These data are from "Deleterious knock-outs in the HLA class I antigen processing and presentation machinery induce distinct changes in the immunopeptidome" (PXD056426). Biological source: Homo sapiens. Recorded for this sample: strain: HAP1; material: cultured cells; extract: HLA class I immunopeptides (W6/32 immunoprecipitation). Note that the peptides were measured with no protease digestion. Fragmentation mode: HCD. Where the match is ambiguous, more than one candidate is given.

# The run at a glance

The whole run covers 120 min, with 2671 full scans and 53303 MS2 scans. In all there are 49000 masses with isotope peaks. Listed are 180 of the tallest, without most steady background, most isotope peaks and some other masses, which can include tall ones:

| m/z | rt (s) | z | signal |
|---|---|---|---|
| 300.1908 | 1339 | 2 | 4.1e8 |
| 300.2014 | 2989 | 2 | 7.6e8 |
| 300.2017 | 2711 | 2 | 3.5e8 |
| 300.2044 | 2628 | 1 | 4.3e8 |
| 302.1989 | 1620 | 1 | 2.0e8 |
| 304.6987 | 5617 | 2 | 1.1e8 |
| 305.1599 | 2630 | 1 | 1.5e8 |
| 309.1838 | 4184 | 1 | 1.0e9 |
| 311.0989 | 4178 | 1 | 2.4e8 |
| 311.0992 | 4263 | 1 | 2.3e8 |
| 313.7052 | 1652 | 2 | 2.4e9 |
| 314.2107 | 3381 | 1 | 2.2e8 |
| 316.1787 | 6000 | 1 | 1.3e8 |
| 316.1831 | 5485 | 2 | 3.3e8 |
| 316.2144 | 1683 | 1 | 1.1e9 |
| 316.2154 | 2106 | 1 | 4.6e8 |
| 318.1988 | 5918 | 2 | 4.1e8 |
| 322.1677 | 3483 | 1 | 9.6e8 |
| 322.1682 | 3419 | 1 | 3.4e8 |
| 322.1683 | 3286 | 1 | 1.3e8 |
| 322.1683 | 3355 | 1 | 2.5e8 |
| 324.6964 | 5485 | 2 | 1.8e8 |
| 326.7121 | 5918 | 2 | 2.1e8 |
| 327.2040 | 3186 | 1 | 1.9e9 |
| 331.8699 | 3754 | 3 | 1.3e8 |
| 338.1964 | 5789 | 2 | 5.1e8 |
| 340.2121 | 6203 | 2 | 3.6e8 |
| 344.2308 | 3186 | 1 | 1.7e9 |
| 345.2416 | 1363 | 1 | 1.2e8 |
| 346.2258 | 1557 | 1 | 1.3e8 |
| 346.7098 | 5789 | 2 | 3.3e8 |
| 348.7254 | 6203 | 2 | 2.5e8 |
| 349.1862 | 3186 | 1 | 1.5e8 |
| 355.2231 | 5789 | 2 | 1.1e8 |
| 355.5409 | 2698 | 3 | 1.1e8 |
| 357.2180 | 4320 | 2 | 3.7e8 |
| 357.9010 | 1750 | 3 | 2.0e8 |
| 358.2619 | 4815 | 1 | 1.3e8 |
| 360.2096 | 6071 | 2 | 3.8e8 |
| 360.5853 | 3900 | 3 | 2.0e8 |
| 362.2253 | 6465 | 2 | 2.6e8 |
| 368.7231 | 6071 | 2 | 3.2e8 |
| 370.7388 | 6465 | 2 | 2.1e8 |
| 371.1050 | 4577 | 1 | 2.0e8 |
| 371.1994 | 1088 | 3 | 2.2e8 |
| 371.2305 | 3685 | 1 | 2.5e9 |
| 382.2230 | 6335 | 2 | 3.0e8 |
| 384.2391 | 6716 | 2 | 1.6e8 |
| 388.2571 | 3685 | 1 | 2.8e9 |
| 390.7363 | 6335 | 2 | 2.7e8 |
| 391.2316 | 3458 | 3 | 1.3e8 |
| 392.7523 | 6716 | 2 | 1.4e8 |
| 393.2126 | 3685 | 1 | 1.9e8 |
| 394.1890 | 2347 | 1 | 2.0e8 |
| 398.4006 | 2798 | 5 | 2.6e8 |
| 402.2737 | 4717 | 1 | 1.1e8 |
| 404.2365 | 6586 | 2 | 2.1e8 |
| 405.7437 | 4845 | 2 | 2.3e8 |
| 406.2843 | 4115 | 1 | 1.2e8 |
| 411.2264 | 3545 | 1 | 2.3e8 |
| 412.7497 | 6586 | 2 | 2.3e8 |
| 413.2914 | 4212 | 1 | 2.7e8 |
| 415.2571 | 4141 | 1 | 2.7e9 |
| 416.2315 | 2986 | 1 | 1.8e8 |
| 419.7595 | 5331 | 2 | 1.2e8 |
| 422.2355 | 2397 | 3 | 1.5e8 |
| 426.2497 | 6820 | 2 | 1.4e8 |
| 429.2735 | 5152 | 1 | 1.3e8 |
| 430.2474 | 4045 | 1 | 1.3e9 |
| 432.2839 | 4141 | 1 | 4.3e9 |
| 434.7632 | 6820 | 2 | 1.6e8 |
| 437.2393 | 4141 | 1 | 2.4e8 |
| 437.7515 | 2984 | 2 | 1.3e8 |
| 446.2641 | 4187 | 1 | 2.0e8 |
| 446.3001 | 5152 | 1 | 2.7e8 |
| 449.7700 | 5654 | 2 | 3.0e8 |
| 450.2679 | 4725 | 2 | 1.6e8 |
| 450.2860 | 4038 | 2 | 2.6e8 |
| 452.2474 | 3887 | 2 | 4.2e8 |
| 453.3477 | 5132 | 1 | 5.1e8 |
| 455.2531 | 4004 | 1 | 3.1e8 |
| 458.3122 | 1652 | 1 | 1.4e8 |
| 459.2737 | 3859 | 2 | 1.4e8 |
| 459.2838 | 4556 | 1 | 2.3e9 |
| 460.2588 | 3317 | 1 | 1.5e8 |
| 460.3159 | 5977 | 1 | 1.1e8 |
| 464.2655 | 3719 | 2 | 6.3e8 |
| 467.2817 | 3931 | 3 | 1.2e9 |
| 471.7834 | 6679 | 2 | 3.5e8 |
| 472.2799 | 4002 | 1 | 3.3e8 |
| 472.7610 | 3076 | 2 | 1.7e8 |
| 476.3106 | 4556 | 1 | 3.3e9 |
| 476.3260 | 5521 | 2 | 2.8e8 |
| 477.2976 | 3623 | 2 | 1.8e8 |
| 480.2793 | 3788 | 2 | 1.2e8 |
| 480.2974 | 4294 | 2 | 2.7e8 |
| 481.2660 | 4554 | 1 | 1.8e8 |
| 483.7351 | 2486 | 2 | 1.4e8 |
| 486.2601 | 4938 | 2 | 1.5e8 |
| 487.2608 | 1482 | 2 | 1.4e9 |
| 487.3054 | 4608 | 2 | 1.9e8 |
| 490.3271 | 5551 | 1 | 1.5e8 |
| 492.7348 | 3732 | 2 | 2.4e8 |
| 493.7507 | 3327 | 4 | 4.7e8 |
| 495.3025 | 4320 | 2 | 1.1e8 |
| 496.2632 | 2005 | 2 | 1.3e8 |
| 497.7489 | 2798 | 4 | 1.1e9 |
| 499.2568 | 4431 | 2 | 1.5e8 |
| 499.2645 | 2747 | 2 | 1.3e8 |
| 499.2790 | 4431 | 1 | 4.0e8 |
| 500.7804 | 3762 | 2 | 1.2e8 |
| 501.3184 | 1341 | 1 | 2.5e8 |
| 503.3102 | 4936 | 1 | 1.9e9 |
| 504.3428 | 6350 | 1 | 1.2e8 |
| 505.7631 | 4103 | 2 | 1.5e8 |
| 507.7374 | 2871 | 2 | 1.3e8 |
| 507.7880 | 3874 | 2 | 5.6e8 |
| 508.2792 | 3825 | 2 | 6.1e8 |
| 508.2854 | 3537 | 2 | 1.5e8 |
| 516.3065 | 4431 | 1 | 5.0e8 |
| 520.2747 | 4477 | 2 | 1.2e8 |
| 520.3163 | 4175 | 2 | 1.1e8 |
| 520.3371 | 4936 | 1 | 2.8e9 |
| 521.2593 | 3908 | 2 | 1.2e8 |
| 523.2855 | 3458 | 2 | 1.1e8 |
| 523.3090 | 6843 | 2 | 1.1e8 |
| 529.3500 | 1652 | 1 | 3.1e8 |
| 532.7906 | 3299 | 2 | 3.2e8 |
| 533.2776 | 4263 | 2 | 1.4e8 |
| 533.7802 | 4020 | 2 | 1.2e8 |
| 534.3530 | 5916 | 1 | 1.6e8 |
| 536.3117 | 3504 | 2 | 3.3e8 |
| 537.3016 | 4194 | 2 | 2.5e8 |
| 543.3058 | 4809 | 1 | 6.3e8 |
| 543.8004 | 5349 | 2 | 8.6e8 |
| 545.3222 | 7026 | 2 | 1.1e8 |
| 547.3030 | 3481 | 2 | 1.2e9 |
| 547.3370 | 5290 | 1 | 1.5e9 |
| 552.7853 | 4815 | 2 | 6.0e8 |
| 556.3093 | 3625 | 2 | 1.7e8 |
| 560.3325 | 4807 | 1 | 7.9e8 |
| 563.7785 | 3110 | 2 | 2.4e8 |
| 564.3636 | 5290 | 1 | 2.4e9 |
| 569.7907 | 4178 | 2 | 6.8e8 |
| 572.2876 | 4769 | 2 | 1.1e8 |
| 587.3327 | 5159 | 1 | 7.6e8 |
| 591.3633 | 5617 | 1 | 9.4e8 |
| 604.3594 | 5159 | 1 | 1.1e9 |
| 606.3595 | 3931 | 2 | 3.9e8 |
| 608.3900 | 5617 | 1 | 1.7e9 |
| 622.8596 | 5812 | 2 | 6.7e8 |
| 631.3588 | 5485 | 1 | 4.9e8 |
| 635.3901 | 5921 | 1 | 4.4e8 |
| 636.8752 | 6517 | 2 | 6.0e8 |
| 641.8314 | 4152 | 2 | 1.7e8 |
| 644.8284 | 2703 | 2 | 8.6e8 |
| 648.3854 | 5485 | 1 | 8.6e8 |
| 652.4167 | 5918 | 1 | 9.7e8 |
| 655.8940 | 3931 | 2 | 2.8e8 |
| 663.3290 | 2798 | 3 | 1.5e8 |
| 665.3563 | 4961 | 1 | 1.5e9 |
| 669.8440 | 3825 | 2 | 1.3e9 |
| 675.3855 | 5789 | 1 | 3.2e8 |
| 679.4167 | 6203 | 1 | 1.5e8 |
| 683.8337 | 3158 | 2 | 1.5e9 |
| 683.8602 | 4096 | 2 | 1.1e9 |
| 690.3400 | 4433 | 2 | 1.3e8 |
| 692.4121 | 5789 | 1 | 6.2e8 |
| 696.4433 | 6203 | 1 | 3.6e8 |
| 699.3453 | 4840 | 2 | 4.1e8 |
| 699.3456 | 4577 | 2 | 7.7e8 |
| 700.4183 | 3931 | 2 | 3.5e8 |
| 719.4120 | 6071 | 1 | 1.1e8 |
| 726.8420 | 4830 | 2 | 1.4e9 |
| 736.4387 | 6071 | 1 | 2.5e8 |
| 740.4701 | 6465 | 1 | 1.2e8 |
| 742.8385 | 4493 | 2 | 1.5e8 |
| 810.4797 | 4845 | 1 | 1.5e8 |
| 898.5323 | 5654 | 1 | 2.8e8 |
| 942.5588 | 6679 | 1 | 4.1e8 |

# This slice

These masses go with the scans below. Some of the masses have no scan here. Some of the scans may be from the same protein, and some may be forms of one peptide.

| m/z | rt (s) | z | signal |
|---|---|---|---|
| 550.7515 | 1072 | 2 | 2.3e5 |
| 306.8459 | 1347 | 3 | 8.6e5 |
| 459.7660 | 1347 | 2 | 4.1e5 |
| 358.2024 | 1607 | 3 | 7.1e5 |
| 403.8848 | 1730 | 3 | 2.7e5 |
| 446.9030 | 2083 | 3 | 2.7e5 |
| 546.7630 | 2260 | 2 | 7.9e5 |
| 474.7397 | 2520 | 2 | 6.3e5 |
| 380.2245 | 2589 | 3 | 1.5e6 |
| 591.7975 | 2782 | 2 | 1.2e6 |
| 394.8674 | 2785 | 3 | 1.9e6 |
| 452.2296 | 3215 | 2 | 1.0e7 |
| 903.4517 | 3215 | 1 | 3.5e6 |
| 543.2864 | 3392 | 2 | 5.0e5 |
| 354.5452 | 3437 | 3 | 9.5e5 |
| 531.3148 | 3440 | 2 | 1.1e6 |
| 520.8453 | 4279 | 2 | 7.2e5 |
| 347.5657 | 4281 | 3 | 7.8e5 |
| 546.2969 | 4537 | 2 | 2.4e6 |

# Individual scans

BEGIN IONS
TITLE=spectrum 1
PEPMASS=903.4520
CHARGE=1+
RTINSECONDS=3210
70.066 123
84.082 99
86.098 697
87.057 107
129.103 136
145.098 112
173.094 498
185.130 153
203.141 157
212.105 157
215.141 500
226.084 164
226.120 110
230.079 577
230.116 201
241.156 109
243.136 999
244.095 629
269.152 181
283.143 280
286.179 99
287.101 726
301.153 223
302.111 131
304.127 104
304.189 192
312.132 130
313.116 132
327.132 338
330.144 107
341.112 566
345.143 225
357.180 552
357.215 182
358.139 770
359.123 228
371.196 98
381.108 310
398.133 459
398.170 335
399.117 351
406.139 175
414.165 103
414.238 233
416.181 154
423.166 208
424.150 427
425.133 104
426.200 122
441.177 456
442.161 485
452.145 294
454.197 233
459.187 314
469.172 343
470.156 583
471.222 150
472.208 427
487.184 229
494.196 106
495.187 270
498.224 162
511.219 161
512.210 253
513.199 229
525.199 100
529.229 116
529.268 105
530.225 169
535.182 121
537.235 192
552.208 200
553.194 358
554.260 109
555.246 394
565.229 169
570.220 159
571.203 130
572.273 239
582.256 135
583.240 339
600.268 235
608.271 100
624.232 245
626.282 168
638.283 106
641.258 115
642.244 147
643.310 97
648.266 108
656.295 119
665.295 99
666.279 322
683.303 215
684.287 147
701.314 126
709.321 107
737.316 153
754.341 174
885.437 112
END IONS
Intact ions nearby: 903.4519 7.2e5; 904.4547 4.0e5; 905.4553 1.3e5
ID: LENDGATAL (confidence 0.99)
Labelled peaks:
| m/z | ion |
|---|---|
| 86.098 | L/I immonium |
| 87.057 | N immonium |
| 185.130 | y2-H2O |
| 203.141 | y2 |
| 212.105 | int GAT-H2O |
| 215.141 | a2 |
| 230.116 | int GAT |
| 243.136 | b2 |
| 244.095 | int DGA |
| 286.179 | y3-H2O |
| 287.101 | int NDG |
| 301.153 | int GATA |
| 304.189 | y3 |
| 341.112 | int END-H2O |
| 345.143 | int DGAT |
| 357.180 | b3 |
| 357.215 | y4-H2O |
| 358.139 | int NDGA |
| 359.123 | int END |
| 414.238 | y5-H2O |
| 454.197 | b4-H2O |
| 472.208 | b4 |
| 511.219 | b5-H2O |
| 529.229 | b5 |
| 529.268 | y6-H2O |
| 572.273 | a6 |
| 582.256 | b6-H2O |
| 583.240 | b6-NH3 |
| 600.268 | b6 |
| 643.310 | y7-H2O |
| 683.303 | b7-H2O |
| 684.287 | b7-NH3 |
| 701.314 | b7 |
| 754.341 | b8-H2O |
| 885.437 | precursor-H2O |

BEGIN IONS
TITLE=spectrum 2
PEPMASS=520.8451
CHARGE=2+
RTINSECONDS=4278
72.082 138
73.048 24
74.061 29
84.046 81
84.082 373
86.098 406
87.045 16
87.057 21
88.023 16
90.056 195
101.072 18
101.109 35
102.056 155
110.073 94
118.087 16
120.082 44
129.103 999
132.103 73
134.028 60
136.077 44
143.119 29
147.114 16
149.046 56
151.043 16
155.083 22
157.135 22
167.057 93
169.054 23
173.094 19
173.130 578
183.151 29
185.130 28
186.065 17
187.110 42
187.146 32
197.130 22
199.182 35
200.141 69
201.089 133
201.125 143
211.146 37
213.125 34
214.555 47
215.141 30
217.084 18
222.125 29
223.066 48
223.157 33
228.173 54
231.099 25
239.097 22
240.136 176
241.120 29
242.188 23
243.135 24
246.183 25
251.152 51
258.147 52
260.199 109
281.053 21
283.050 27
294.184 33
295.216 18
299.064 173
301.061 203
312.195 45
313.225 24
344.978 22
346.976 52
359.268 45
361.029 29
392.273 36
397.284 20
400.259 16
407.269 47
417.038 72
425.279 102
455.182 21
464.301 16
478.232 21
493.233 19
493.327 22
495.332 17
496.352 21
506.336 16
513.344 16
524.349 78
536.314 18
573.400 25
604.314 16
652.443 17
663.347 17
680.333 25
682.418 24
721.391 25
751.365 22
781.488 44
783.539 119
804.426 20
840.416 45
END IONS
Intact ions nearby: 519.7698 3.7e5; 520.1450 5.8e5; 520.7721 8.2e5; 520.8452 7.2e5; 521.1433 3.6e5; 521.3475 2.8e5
ID: KEPLTIVKL (confidence 0.99)
Labelled peaks:
| m/z | ion |
|---|---|
| 72.082 | V immonium |
| 74.061 | T immonium |
| 84.046 | E-H2O immonium |
| 84.082 | K-NH3 immonium |
| 86.098 | L/I immonium |
| 101.109 | a1 |
| 102.056 | E immonium |
| 132.103 | y1 |
| 240.136 | b2-H2O |
| 241.120 | b2-NH3 |
| 242.188 | y2-H2O |
| 258.147 | b2 |
| 260.199 | y2 |
| 294.184 | int PLT-H2O |
| 312.195 | int PLT |
| 359.268 | y3 |
| 392.273 | y7^2 |
| 425.279 | int PLTI |
| 524.349 | int PLTIV |
| 573.400 | y5 |
| 652.443 | int PLTIVK |
| 682.418 | b6 |
| 781.488 | b7 |
| 783.539 | y7 |

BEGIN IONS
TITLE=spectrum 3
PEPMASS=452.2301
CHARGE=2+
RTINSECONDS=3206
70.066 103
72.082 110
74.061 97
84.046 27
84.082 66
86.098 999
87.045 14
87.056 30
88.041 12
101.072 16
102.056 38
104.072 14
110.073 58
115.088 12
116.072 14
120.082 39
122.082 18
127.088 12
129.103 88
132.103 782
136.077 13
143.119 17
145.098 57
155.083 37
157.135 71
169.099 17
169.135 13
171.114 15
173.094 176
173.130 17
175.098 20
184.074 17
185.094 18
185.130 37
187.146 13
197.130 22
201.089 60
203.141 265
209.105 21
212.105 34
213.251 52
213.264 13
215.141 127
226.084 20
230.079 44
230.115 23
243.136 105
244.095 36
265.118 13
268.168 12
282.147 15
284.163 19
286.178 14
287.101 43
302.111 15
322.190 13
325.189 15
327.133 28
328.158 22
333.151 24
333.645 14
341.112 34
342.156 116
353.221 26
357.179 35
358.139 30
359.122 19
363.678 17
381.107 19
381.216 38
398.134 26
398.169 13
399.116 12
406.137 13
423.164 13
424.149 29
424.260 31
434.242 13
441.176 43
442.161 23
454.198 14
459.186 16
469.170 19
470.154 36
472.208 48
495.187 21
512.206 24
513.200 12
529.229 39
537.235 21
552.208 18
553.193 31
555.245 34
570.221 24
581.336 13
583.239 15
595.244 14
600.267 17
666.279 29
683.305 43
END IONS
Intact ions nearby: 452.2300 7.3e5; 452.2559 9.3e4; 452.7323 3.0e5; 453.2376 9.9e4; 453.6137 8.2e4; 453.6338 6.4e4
Same neutral mass as scan 1, at another charge and at about the same time. The peaks in common include scan 1's b2, b3, b4, b5, b6 and y2.
ID: LENDGATAL (confidence 0.99)
Labelled peaks:
| m/z | ion |
|---|---|
| 74.061 | T immonium |
| 84.046 | E-H2O immonium |
| 86.098 | L/I immonium |
| 87.056 | N immonium |
| 88.041 | D immonium |
| 102.056 | E immonium |
| 132.103 | y1 |
| 145.098 | int AT-CO |
| 155.083 | int AT-H2O |
| 173.094 | int AT |
| 185.130 | y2-H2O |
| 203.141 | y2 |
| 212.105 | int GAT-H2O |
| 215.141 | a2 |
| 226.084 | int EN-H2O |
| 230.079 | int ND |
| 230.115 | int GAT |
| 243.136 | b2 |
| 244.095 | int EN |
| 286.178 | y3-H2O |
| 287.101 | int NDG |
| 341.112 | int END-H2O |
| 357.179 | b3 |
| 358.139 | int NDGA |
| 359.122 | int END |
| 454.198 | b4-H2O |
| 472.208 | b4 |
| 512.206 | b5-NH3 |
| 529.229 | b5 |
| 583.239 | b6-NH3 |
| 600.267 | b6 |
| 683.305 | b7-H2O |

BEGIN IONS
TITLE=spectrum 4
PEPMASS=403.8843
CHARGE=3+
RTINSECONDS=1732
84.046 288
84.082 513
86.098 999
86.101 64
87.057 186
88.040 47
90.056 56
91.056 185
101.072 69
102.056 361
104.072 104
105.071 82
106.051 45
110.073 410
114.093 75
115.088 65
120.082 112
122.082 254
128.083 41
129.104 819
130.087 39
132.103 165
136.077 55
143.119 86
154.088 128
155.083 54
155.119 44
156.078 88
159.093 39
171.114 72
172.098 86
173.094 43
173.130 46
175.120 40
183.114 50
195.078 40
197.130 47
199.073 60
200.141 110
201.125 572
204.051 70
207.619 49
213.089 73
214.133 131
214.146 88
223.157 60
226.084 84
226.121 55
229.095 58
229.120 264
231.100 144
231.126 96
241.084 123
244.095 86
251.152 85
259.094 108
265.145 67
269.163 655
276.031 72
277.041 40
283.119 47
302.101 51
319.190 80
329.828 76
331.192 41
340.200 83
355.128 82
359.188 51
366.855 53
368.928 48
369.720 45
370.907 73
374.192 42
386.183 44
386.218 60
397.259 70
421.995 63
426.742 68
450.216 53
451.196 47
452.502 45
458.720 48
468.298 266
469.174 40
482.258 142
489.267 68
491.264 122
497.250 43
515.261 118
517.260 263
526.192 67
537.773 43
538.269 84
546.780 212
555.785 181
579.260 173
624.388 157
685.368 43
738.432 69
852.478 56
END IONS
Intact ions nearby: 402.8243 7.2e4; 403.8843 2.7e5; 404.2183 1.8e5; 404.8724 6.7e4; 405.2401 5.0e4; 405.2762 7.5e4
ID: VEENNGVAKHI (confidence 0.99)
Labelled peaks:
| m/z | ion |
|---|---|
| 84.046 | E-H2O immonium |
| 84.082 | K-NH3 immonium |
| 86.098 | L/I immonium |
| 87.057 | N immonium |
| 102.056 | E immonium |
| 110.073 | H immonium |
| 114.093 | y1-H2O |
| 132.103 | y1 |
| 201.125 | a2 |
| 229.120 | b2 |
| 251.152 | y2-H2O |
| 269.163 | y2 |
| 369.720 | y7^2 |
| 397.259 | y3 |
| 426.742 | y8^2 |
| 468.298 | y4 |
| 482.258 | y9-H2O^2 |
| 491.264 | y9^2 |
| 546.780 | y10-H2O^2 |
| 555.785 | y10^2 |
| 624.388 | y6 |
| 738.432 | y7 |
| 852.478 | y8 |

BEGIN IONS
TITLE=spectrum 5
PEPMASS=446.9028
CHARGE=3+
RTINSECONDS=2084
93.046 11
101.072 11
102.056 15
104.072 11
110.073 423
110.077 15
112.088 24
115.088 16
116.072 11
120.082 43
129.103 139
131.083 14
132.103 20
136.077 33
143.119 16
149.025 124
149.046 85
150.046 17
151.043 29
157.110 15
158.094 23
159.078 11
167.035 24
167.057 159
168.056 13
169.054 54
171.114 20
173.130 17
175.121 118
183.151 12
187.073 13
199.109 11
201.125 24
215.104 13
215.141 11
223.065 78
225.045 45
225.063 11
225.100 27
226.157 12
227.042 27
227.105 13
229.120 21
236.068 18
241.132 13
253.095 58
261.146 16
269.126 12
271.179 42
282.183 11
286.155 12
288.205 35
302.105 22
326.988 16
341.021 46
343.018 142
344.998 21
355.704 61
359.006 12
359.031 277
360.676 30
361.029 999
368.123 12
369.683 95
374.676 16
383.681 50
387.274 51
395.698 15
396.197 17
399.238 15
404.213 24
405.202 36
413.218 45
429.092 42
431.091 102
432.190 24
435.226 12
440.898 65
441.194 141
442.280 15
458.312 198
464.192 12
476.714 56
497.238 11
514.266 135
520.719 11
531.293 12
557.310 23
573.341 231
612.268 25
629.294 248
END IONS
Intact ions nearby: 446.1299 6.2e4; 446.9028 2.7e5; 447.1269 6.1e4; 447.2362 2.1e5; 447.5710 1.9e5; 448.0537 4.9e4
ID: REIDDHDAVLR (confidence 0.99)
Labelled peaks:
| m/z | ion |
|---|---|
| 102.056 | E immonium |
| 110.073 | H immonium |
| 112.088 | R-NH3 immonium |
| 157.110 | y1-H2O |
| 158.094 | y1-NH3 |
| 175.121 | y1 |
| 269.126 | b2-NH3 |
| 271.179 | y2-NH3 |
| 286.155 | b2 |
| 288.205 | y2 |
| 355.704 | y6^2 |
| 368.123 | int DDH |
| 374.676 | b6-H2O^2 |
| 383.681 | b6^2 |
| 387.274 | y3 |
| 399.238 | b3 |
| 404.213 | y7-H2O^2 |
| 413.218 | y7^2 |
| 432.190 | b7-H2O^2 |
| 440.898 | precursor-H2O^3 |
| 441.194 | b7^2 |
| 458.312 | y4 |
| 476.714 | b8^2 |
| 497.238 | b4-NH3 |
| 514.266 | b4 |
| 573.341 | y5 |
| 612.268 | b5-NH3 |
| 629.294 | b5 |

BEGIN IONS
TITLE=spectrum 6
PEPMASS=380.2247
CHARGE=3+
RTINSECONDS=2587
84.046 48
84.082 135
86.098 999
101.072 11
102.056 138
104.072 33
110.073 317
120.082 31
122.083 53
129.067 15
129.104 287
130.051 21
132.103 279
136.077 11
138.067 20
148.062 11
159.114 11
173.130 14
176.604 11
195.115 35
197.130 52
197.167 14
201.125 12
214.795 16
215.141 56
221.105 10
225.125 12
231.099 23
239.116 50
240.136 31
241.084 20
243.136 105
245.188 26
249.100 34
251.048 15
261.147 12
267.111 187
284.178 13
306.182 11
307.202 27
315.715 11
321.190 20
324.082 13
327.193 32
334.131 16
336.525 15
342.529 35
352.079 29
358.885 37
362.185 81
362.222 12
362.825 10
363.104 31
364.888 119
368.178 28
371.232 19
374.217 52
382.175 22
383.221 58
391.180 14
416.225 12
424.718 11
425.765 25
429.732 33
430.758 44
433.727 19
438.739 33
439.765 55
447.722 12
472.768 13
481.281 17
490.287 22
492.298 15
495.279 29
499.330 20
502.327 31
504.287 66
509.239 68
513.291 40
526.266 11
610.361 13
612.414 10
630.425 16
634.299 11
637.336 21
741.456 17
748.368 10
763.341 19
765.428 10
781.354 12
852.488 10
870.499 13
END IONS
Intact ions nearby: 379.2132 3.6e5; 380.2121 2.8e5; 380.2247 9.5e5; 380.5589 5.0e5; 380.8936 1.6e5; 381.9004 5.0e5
ID: HELEKKIEL (confidence 0.99)
Labelled peaks:
| m/z | ion |
|---|---|
| 84.046 | E-H2O immonium |
| 84.082 | K-NH3 immonium |
| 86.098 | L/I immonium |
| 102.056 | E immonium |
| 110.073 | H immonium |
| 132.103 | y1 |
| 239.116 | a2 |
| 243.136 | y2-H2O |
| 249.100 | b2-H2O |
| 261.147 | y2 |
| 267.111 | b2 |
| 307.202 | y5-NH3^2 |
| 315.715 | y5^2 |
| 362.185 | b3-H2O |
| 371.232 | y6-H2O^2 |
| 383.221 | b6^2 |
| 430.758 | b7-H2O^2 |
| 439.765 | b7^2 |
| 492.298 | y8-H2O^2 |
| 495.279 | b8-H2O^2 |
| 499.330 | int LEKK |
| 502.327 | y4 |
| 504.287 | b8^2 |
| 509.239 | b4 |
| 612.414 | y5-H2O |
| 630.425 | y5 |
| 637.336 | b5 |
| 741.456 | y6-H2O |
| 765.428 | b6 |

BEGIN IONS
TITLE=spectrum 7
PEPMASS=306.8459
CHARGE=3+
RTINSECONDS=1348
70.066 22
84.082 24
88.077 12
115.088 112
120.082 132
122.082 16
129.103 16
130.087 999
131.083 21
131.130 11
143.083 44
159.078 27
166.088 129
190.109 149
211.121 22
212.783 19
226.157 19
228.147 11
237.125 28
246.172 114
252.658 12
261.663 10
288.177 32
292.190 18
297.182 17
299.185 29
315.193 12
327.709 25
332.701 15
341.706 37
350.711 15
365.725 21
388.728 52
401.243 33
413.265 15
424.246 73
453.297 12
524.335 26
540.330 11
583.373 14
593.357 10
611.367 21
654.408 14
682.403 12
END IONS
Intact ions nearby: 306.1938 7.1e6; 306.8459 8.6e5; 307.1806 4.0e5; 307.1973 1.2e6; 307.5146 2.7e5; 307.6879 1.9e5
ID: AAARPKSAF (confidence 0.98)
Labelled peaks:
| m/z | ion |
|---|---|
| 70.066 | P immonium |
| 84.082 | K-NH3 immonium |
| 115.088 | a2 |
| 120.082 | F immonium |
| 143.083 | b2 |
| 166.088 | y1 |
| 237.125 | y2 |
| 299.185 | int AAR |
| 332.701 | b7-H2O^2 |
| 341.706 | b7^2 |
| 388.728 | y7^2 |
| 424.246 | y8^2 |
| 453.297 | int ARPK |
| 654.408 | a7 |
| 682.403 | b7 |

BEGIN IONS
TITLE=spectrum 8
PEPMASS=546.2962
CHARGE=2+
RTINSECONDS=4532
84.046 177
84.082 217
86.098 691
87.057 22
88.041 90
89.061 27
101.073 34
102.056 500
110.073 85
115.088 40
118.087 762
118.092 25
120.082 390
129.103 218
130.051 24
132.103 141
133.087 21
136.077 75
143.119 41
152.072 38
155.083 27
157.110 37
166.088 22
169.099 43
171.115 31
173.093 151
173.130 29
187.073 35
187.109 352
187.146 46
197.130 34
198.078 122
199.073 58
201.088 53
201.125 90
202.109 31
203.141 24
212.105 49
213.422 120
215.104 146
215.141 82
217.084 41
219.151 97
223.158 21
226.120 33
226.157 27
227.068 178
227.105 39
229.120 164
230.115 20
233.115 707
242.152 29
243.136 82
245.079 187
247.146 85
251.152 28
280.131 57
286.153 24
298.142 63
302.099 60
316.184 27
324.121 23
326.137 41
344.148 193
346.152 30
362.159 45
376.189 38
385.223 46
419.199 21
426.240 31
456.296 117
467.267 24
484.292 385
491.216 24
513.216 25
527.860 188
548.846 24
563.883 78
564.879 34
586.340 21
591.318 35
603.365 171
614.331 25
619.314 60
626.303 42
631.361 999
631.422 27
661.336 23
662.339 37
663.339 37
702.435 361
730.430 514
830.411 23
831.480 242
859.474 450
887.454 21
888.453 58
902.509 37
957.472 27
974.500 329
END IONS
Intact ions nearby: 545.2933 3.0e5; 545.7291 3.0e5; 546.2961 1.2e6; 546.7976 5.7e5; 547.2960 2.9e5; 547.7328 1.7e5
ID: REVVFVEDV (confidence 0.99)
Labelled peaks:
| m/z | ion |
|---|---|
| 84.046 | E-H2O immonium |
| 88.041 | D immonium |
| 102.056 | E immonium |
| 118.087 | y1 |
| 120.082 | F immonium |
| 201.125 | int EV-CO |
| 215.104 | y2-H2O |
| 217.084 | int ED-CO |
| 219.151 | int VF-CO |
| 227.068 | int ED-H2O |
| 229.120 | int EV |
| 233.115 | y2 |
| 245.079 | int ED |
| 247.146 | int VF |
| 286.153 | b2 |
| 316.184 | b5^2 |
| 344.148 | y3-H2O |
| 362.159 | y3 |
| 376.189 | int FVE |
| 385.223 | b3 |
| 456.296 | a4 |
| 467.267 | b4-NH3 |
| 484.292 | b4 |
| 491.216 | int FVED |
| 603.365 | a5 |
| 614.331 | b5-NH3 |
| 631.361 | b5 |
| 702.435 | a6 |
| 730.430 | b6 |
| 831.480 | a7 |
| 859.474 | b7 |
| 957.472 | b8-NH3 |
| 974.500 | b8 |

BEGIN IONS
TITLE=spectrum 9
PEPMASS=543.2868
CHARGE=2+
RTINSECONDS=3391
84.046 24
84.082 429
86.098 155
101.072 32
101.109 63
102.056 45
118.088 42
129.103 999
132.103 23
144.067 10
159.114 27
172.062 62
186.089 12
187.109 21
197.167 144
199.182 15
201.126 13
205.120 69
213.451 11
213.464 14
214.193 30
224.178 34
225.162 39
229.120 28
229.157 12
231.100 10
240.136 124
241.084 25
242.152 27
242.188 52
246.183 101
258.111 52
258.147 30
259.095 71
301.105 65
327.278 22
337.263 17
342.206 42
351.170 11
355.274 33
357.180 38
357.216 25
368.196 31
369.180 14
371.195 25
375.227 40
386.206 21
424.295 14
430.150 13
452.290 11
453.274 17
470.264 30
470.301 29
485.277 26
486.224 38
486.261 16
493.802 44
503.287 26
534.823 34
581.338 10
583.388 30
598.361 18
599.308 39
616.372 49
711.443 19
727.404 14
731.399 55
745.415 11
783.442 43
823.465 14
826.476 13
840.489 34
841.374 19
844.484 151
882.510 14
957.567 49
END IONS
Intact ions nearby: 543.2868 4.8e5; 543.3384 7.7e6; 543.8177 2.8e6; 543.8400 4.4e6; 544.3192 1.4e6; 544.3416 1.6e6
ID: KENNPEEIL (confidence 0.90)
Labelled peaks:
| m/z | ion |
|---|---|
| 84.046 | E-H2O immonium |
| 84.082 | K-NH3 immonium |
| 86.098 | L/I immonium |
| 101.109 | a1 |
| 102.056 | E immonium |
| 132.103 | y1 |
| 240.136 | b2-H2O |
| 258.147 | b2 |
| 841.374 | b7 |
Another precursor seems to contribute: KIIDIQEKV (2+), giving y1 118.088, b2 242.188, y2 246.183, b3 355.274, y3 375.227, b4 470.301, y4 503.287, b5 583.388, y5 616.372, b6 711.443, y6 731.399, b7 840.489, y7 844.484, y8 957.567

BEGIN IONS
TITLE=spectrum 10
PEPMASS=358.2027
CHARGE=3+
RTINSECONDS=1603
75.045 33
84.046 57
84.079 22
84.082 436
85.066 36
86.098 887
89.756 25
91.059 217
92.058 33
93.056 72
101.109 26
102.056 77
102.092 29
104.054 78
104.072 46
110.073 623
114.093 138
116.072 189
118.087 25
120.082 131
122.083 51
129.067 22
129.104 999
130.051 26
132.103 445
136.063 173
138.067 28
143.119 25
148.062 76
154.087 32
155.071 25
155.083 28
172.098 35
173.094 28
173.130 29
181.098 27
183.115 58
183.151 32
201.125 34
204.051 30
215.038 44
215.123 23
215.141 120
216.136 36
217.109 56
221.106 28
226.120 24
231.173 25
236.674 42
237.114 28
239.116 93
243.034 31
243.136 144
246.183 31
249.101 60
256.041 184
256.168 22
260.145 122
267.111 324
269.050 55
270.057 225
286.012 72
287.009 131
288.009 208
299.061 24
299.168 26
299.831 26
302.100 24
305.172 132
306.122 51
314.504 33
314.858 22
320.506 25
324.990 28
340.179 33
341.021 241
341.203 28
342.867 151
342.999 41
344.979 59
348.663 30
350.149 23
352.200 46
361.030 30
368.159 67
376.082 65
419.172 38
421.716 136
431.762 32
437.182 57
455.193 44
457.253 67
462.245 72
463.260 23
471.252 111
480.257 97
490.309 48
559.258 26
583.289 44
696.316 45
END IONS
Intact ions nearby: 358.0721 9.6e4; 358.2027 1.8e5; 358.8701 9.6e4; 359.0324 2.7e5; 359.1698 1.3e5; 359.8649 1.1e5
ID: HETSKMKVL (confidence 0.99)
Labelled peaks:
| m/z | ion |
|---|---|
| 84.046 | E-H2O immonium |
| 84.082 | K-NH3 immonium |
| 86.098 | L/I immonium |
| 101.109 | K immonium |
| 102.056 | E immonium |
| 104.054 | M immonium |
| 110.073 | H immonium |
| 114.093 | y1-H2O |
| 132.103 | y1 |
| 231.173 | y2 |
| 239.116 | a2 |
| 249.101 | b2-H2O |
| 267.111 | b2 |
| 348.663 | b6-H2O^2 |
| 350.149 | b3-H2O |
| 352.200 | precursor-H2O^3 |
| 368.159 | b3 |
| 421.716 | b7^2 |
| 437.182 | b4-H2O |
| 455.193 | b4 |
| 462.245 | b8-H2O^2 |
| 471.252 | b8^2 |
| 490.309 | y4 |
| 583.289 | b5 |
| 696.316 | b6-H2O |

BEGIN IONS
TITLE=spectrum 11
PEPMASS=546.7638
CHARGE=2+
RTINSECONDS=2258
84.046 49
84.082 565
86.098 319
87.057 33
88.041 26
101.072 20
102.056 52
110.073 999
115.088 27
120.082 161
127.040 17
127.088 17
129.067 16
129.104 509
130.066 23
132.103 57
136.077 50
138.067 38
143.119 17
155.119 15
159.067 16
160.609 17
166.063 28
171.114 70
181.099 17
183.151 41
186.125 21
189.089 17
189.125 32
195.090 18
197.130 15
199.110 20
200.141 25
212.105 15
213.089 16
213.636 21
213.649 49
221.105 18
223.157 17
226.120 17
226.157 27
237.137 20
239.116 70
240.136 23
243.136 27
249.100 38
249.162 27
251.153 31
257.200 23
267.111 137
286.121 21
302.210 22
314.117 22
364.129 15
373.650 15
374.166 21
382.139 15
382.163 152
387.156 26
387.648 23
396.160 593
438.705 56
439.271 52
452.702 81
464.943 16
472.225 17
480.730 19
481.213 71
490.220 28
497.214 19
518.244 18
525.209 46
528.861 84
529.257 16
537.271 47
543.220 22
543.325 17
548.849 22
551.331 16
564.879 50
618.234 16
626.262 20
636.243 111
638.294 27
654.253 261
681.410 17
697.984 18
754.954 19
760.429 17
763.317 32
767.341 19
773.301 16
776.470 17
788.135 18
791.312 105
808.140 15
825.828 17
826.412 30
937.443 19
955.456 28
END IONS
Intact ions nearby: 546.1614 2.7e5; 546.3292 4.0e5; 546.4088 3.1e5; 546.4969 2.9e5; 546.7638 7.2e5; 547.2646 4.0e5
ID: HEDGSQHIGL (confidence 0.99)
Labelled peaks:
| m/z | ion |
|---|---|
| 84.046 | E-H2O immonium |
| 86.098 | L/I immonium |
| 88.041 | D immonium |
| 101.072 | Q immonium |
| 102.056 | E immonium |
| 110.073 | H immonium |
| 132.103 | y1 |
| 171.114 | y2-H2O |
| 189.125 | y2 |
| 223.157 | int HI-CO |
| 239.116 | a2 |
| 249.100 | b2-H2O |
| 251.153 | int HI |
| 267.111 | b2 |
| 302.210 | y3 |
| 364.129 | b3-H2O |
| 382.139 | b3 |
| 387.156 | b7-H2O^2 |
| 387.648 | b7-NH3^2 |
| 396.160 | b7^2 |
| 439.271 | y4 |
| 452.702 | b8^2 |
| 481.213 | b9^2 |
| 626.262 | a6 |
| 636.243 | b6-H2O |
| 654.253 | b6 |
| 763.317 | a7 |
| 773.301 | b7-H2O |
| 791.312 | b7 |
| 826.412 | y8 |
| 937.443 | y9-H2O |
| 955.456 | y9 |

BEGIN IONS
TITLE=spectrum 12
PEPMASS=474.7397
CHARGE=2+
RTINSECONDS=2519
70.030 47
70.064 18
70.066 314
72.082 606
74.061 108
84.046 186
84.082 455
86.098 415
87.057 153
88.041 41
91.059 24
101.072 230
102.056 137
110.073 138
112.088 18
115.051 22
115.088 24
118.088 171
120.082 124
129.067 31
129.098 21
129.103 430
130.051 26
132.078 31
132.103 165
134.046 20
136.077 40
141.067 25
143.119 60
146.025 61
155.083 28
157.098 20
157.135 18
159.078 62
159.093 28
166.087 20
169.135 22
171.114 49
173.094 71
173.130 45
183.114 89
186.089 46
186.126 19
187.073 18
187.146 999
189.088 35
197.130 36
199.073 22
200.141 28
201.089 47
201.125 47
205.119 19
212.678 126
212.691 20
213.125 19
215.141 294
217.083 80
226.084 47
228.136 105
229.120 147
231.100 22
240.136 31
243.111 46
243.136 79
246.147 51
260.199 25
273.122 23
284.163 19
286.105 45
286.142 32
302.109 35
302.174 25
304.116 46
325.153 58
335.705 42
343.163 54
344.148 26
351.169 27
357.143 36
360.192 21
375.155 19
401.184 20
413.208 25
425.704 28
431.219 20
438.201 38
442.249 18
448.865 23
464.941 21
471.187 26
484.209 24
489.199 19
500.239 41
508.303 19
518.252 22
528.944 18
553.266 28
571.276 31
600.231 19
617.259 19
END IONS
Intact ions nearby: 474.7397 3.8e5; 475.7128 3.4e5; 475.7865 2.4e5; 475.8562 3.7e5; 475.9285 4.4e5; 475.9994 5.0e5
ID: TLSESANQV (confidence 0.98)
Labelled peaks:
| m/z | ion |
|---|---|
| 72.082 | V immonium |
| 74.061 | a1 |
| 84.046 | E-H2O immonium |
| 86.098 | L/I immonium |
| 87.057 | N immonium |
| 101.072 | Q immonium |
| 102.056 | E immonium |
| 118.088 | y1 |
| 187.146 | a2 |
| 197.130 | b2-H2O |
| 215.141 | b2 |
| 228.136 | y2-H2O |
| 229.120 | y2-NH3 |
| 246.147 | y2 |
| 273.122 | int SAN |
| 284.163 | b3-H2O |
| 286.105 | int SES-H2O |
| 302.174 | b3 |
| 304.116 | int SES |
| 343.163 | y3-NH3 |
| 360.192 | y3 |
| 375.155 | int SESA |
| 401.184 | int SANQ |
| 413.208 | b4-H2O |
| 431.219 | b4 |
| 500.239 | b5-H2O |
| 518.252 | b5 |
| 571.276 | b6-H2O |

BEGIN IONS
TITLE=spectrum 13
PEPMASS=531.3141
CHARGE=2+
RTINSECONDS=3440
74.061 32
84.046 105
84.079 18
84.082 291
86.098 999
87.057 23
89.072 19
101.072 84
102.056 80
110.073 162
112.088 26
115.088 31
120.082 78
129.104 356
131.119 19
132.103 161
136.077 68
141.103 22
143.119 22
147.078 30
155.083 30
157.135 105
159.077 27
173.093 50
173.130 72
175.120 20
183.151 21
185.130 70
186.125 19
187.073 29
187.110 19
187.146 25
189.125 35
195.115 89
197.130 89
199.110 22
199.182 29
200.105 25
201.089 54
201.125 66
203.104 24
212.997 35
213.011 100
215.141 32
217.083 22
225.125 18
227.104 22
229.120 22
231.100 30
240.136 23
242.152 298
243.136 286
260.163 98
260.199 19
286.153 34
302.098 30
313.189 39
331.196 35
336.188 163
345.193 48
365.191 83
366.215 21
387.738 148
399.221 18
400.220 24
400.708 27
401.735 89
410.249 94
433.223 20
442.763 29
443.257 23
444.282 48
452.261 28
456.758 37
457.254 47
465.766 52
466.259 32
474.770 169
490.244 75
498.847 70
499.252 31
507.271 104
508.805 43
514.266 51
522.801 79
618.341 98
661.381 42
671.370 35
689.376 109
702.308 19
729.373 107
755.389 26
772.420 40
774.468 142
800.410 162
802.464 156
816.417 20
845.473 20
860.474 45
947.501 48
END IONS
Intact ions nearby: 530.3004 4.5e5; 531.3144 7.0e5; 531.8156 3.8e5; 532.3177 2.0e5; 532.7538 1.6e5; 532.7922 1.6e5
ID: REFGKALQL (confidence 0.99)
Labelled peaks:
| m/z | ion |
|---|---|
| 84.046 | E-H2O immonium |
| 84.082 | K-NH3 immonium |
| 86.098 | L/I immonium |
| 101.072 | Q immonium |
| 102.056 | E immonium |
| 112.088 | R-NH3 immonium |
| 120.082 | F immonium |
| 132.103 | y1 |
| 242.152 | y2-H2O |
| 243.136 | y2-NH3 |
| 260.163 | y2 |
| 286.153 | b2 |
| 313.189 | int ALQ |
| 336.188 | b6-H2O^2 |
| 345.193 | b6^2 |
| 401.735 | b7^2 |
| 433.223 | b3 |
| 444.282 | y4 |
| 456.758 | b8-H2O^2 |
| 457.254 | b8-NH3^2 |
| 465.766 | b8^2 |
| 490.244 | b4 |
| 522.801 | precursor-NH3^2 |
| 618.341 | b5 |
| 661.381 | a6 |
| 671.370 | b6-H2O |
| 689.376 | b6 |
| 774.468 | a7 |
| 802.464 | b7 |

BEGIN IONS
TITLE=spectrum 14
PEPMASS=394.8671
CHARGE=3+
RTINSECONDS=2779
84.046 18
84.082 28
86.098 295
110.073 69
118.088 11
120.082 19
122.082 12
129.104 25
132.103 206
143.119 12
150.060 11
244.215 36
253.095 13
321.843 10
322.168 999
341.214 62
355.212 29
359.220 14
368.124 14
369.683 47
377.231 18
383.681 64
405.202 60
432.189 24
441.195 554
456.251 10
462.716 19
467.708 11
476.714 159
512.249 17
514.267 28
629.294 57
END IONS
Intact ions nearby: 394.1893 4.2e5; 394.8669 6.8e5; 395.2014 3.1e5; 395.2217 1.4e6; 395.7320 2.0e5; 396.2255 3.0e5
Compared with scan 5, the neutral mass is about 156.11 Da lighter. Shared peaks include scan 5's b4, b5, b6^2, b7^2 and b8^2. Shifted by that mass: that scan's y2 to 132.103 (y1 here).
ID: REIDDHDAVL (confidence 0.99)
Labelled peaks:
| m/z | ion |
|---|---|
| 84.046 | E-H2O immonium |
| 86.098 | L/I immonium |
| 110.073 | H immonium |
| 132.103 | y1 |
| 253.095 | int DH |
| 368.124 | int DDH |
| 383.681 | b6^2 |
| 432.189 | b7-H2O^2 |
| 441.195 | b7^2 |
| 467.708 | b8-H2O^2 |
| 476.714 | b8^2 |
| 514.267 | b4 |
| 629.294 | b5 |

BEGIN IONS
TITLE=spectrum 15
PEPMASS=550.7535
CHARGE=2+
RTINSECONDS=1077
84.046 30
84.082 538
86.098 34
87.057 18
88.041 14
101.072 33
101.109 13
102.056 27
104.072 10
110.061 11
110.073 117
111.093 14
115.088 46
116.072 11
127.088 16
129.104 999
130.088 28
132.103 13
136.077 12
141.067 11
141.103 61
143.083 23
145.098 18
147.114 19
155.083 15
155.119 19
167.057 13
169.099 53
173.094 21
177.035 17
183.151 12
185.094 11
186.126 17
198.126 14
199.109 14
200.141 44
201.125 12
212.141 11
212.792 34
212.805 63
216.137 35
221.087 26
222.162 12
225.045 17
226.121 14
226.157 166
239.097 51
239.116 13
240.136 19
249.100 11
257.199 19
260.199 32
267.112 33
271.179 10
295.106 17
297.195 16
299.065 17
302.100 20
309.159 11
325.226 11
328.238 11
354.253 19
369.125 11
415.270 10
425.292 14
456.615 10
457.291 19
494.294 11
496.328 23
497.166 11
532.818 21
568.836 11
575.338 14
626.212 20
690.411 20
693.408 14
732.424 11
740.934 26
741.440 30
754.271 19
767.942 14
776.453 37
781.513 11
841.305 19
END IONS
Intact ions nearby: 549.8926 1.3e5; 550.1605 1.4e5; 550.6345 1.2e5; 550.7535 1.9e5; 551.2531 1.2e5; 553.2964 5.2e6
ID: HEDDEQSKL (confidence 0.90)
Labelled peaks:
| m/z | ion |
|---|---|
| 84.046 | E-H2O immonium |
| 84.082 | K-NH3 immonium |
| 86.098 | L/I immonium |
| 88.041 | D immonium |
| 101.072 | Q immonium |
| 101.109 | K immonium |
| 102.056 | E immonium |
| 110.073 | H immonium |
| 132.103 | y1 |
| 239.116 | a2 |
| 249.100 | b2-H2O |
| 260.199 | y2 |
| 267.112 | b2 |
| 369.125 | b6-NH3^2 |
| 497.166 | b4 |
| 626.212 | b5 |
| 754.271 | b6 |
| 841.305 | b7 |

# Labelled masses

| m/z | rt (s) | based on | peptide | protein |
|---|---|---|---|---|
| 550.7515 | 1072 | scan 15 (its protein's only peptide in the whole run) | HEDDEQSKL | DOCK9 (rests on one peptide) |
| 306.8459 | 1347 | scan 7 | AAARPKSAF | MAGED1 |
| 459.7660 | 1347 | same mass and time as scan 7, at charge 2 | AAARPKSAF | MAGED1 |
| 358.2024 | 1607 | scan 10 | HETSKMKVL | MAGED1 (or a close relative) |
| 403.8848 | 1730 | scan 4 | VEENNGVAKHI | SLC1A5 |
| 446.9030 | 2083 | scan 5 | REIDDHDAVLR | ST6GAL1 |
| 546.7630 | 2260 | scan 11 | HEDGSQHIGL | TSEN2 |
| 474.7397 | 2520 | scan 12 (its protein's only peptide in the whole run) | TLSESANQV | RPS6KB1 (rests on one peptide) |
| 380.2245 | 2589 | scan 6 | HELEKKIEL | BAIAP2L1 |
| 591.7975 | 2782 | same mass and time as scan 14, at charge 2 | REIDDHDAVL | ST6GAL1 |
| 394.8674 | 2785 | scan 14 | REIDDHDAVL | ST6GAL1 |
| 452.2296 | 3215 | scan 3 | LENDGATAL | RANGAP1 |
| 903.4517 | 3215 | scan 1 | LENDGATAL | RANGAP1 |
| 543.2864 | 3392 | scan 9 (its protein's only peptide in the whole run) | KENNPEEIL | HEMK2 (rests on one peptide) |
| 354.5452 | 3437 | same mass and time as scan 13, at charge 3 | REFGKALQL | ZNF574 |
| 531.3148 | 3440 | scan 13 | REFGKALQL | ZNF574 |
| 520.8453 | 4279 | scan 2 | KEPLTIVKL | TSEN2 |
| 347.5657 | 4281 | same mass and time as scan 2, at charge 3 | KEPLTIVKL | TSEN2 |
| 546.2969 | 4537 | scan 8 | REVVFVEDV | UBR5 |

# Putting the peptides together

- Scans 2 and 11: 2 peptides of tRNA-splicing endonuclease subunit Sen2 (TSEN2, Q8NCE0). These scans cover residues 236-245 and 320-328 of its 465 residues.
- Scans 5 and 14: 2 peptides of Beta-galactoside alpha-2,6-sialyltransferase 1 (ST6GAL1, P15907). These scans cover residues 200-210 of its 406 residues.
- Scans 7 and 10: 2 peptides of Melanoma-associated antigen D1 (MAGED1, Q9Y5V3). These scans cover residues 70-78 and 640-648 of its 778 residues. 1 of the peptides could also come from a close relative.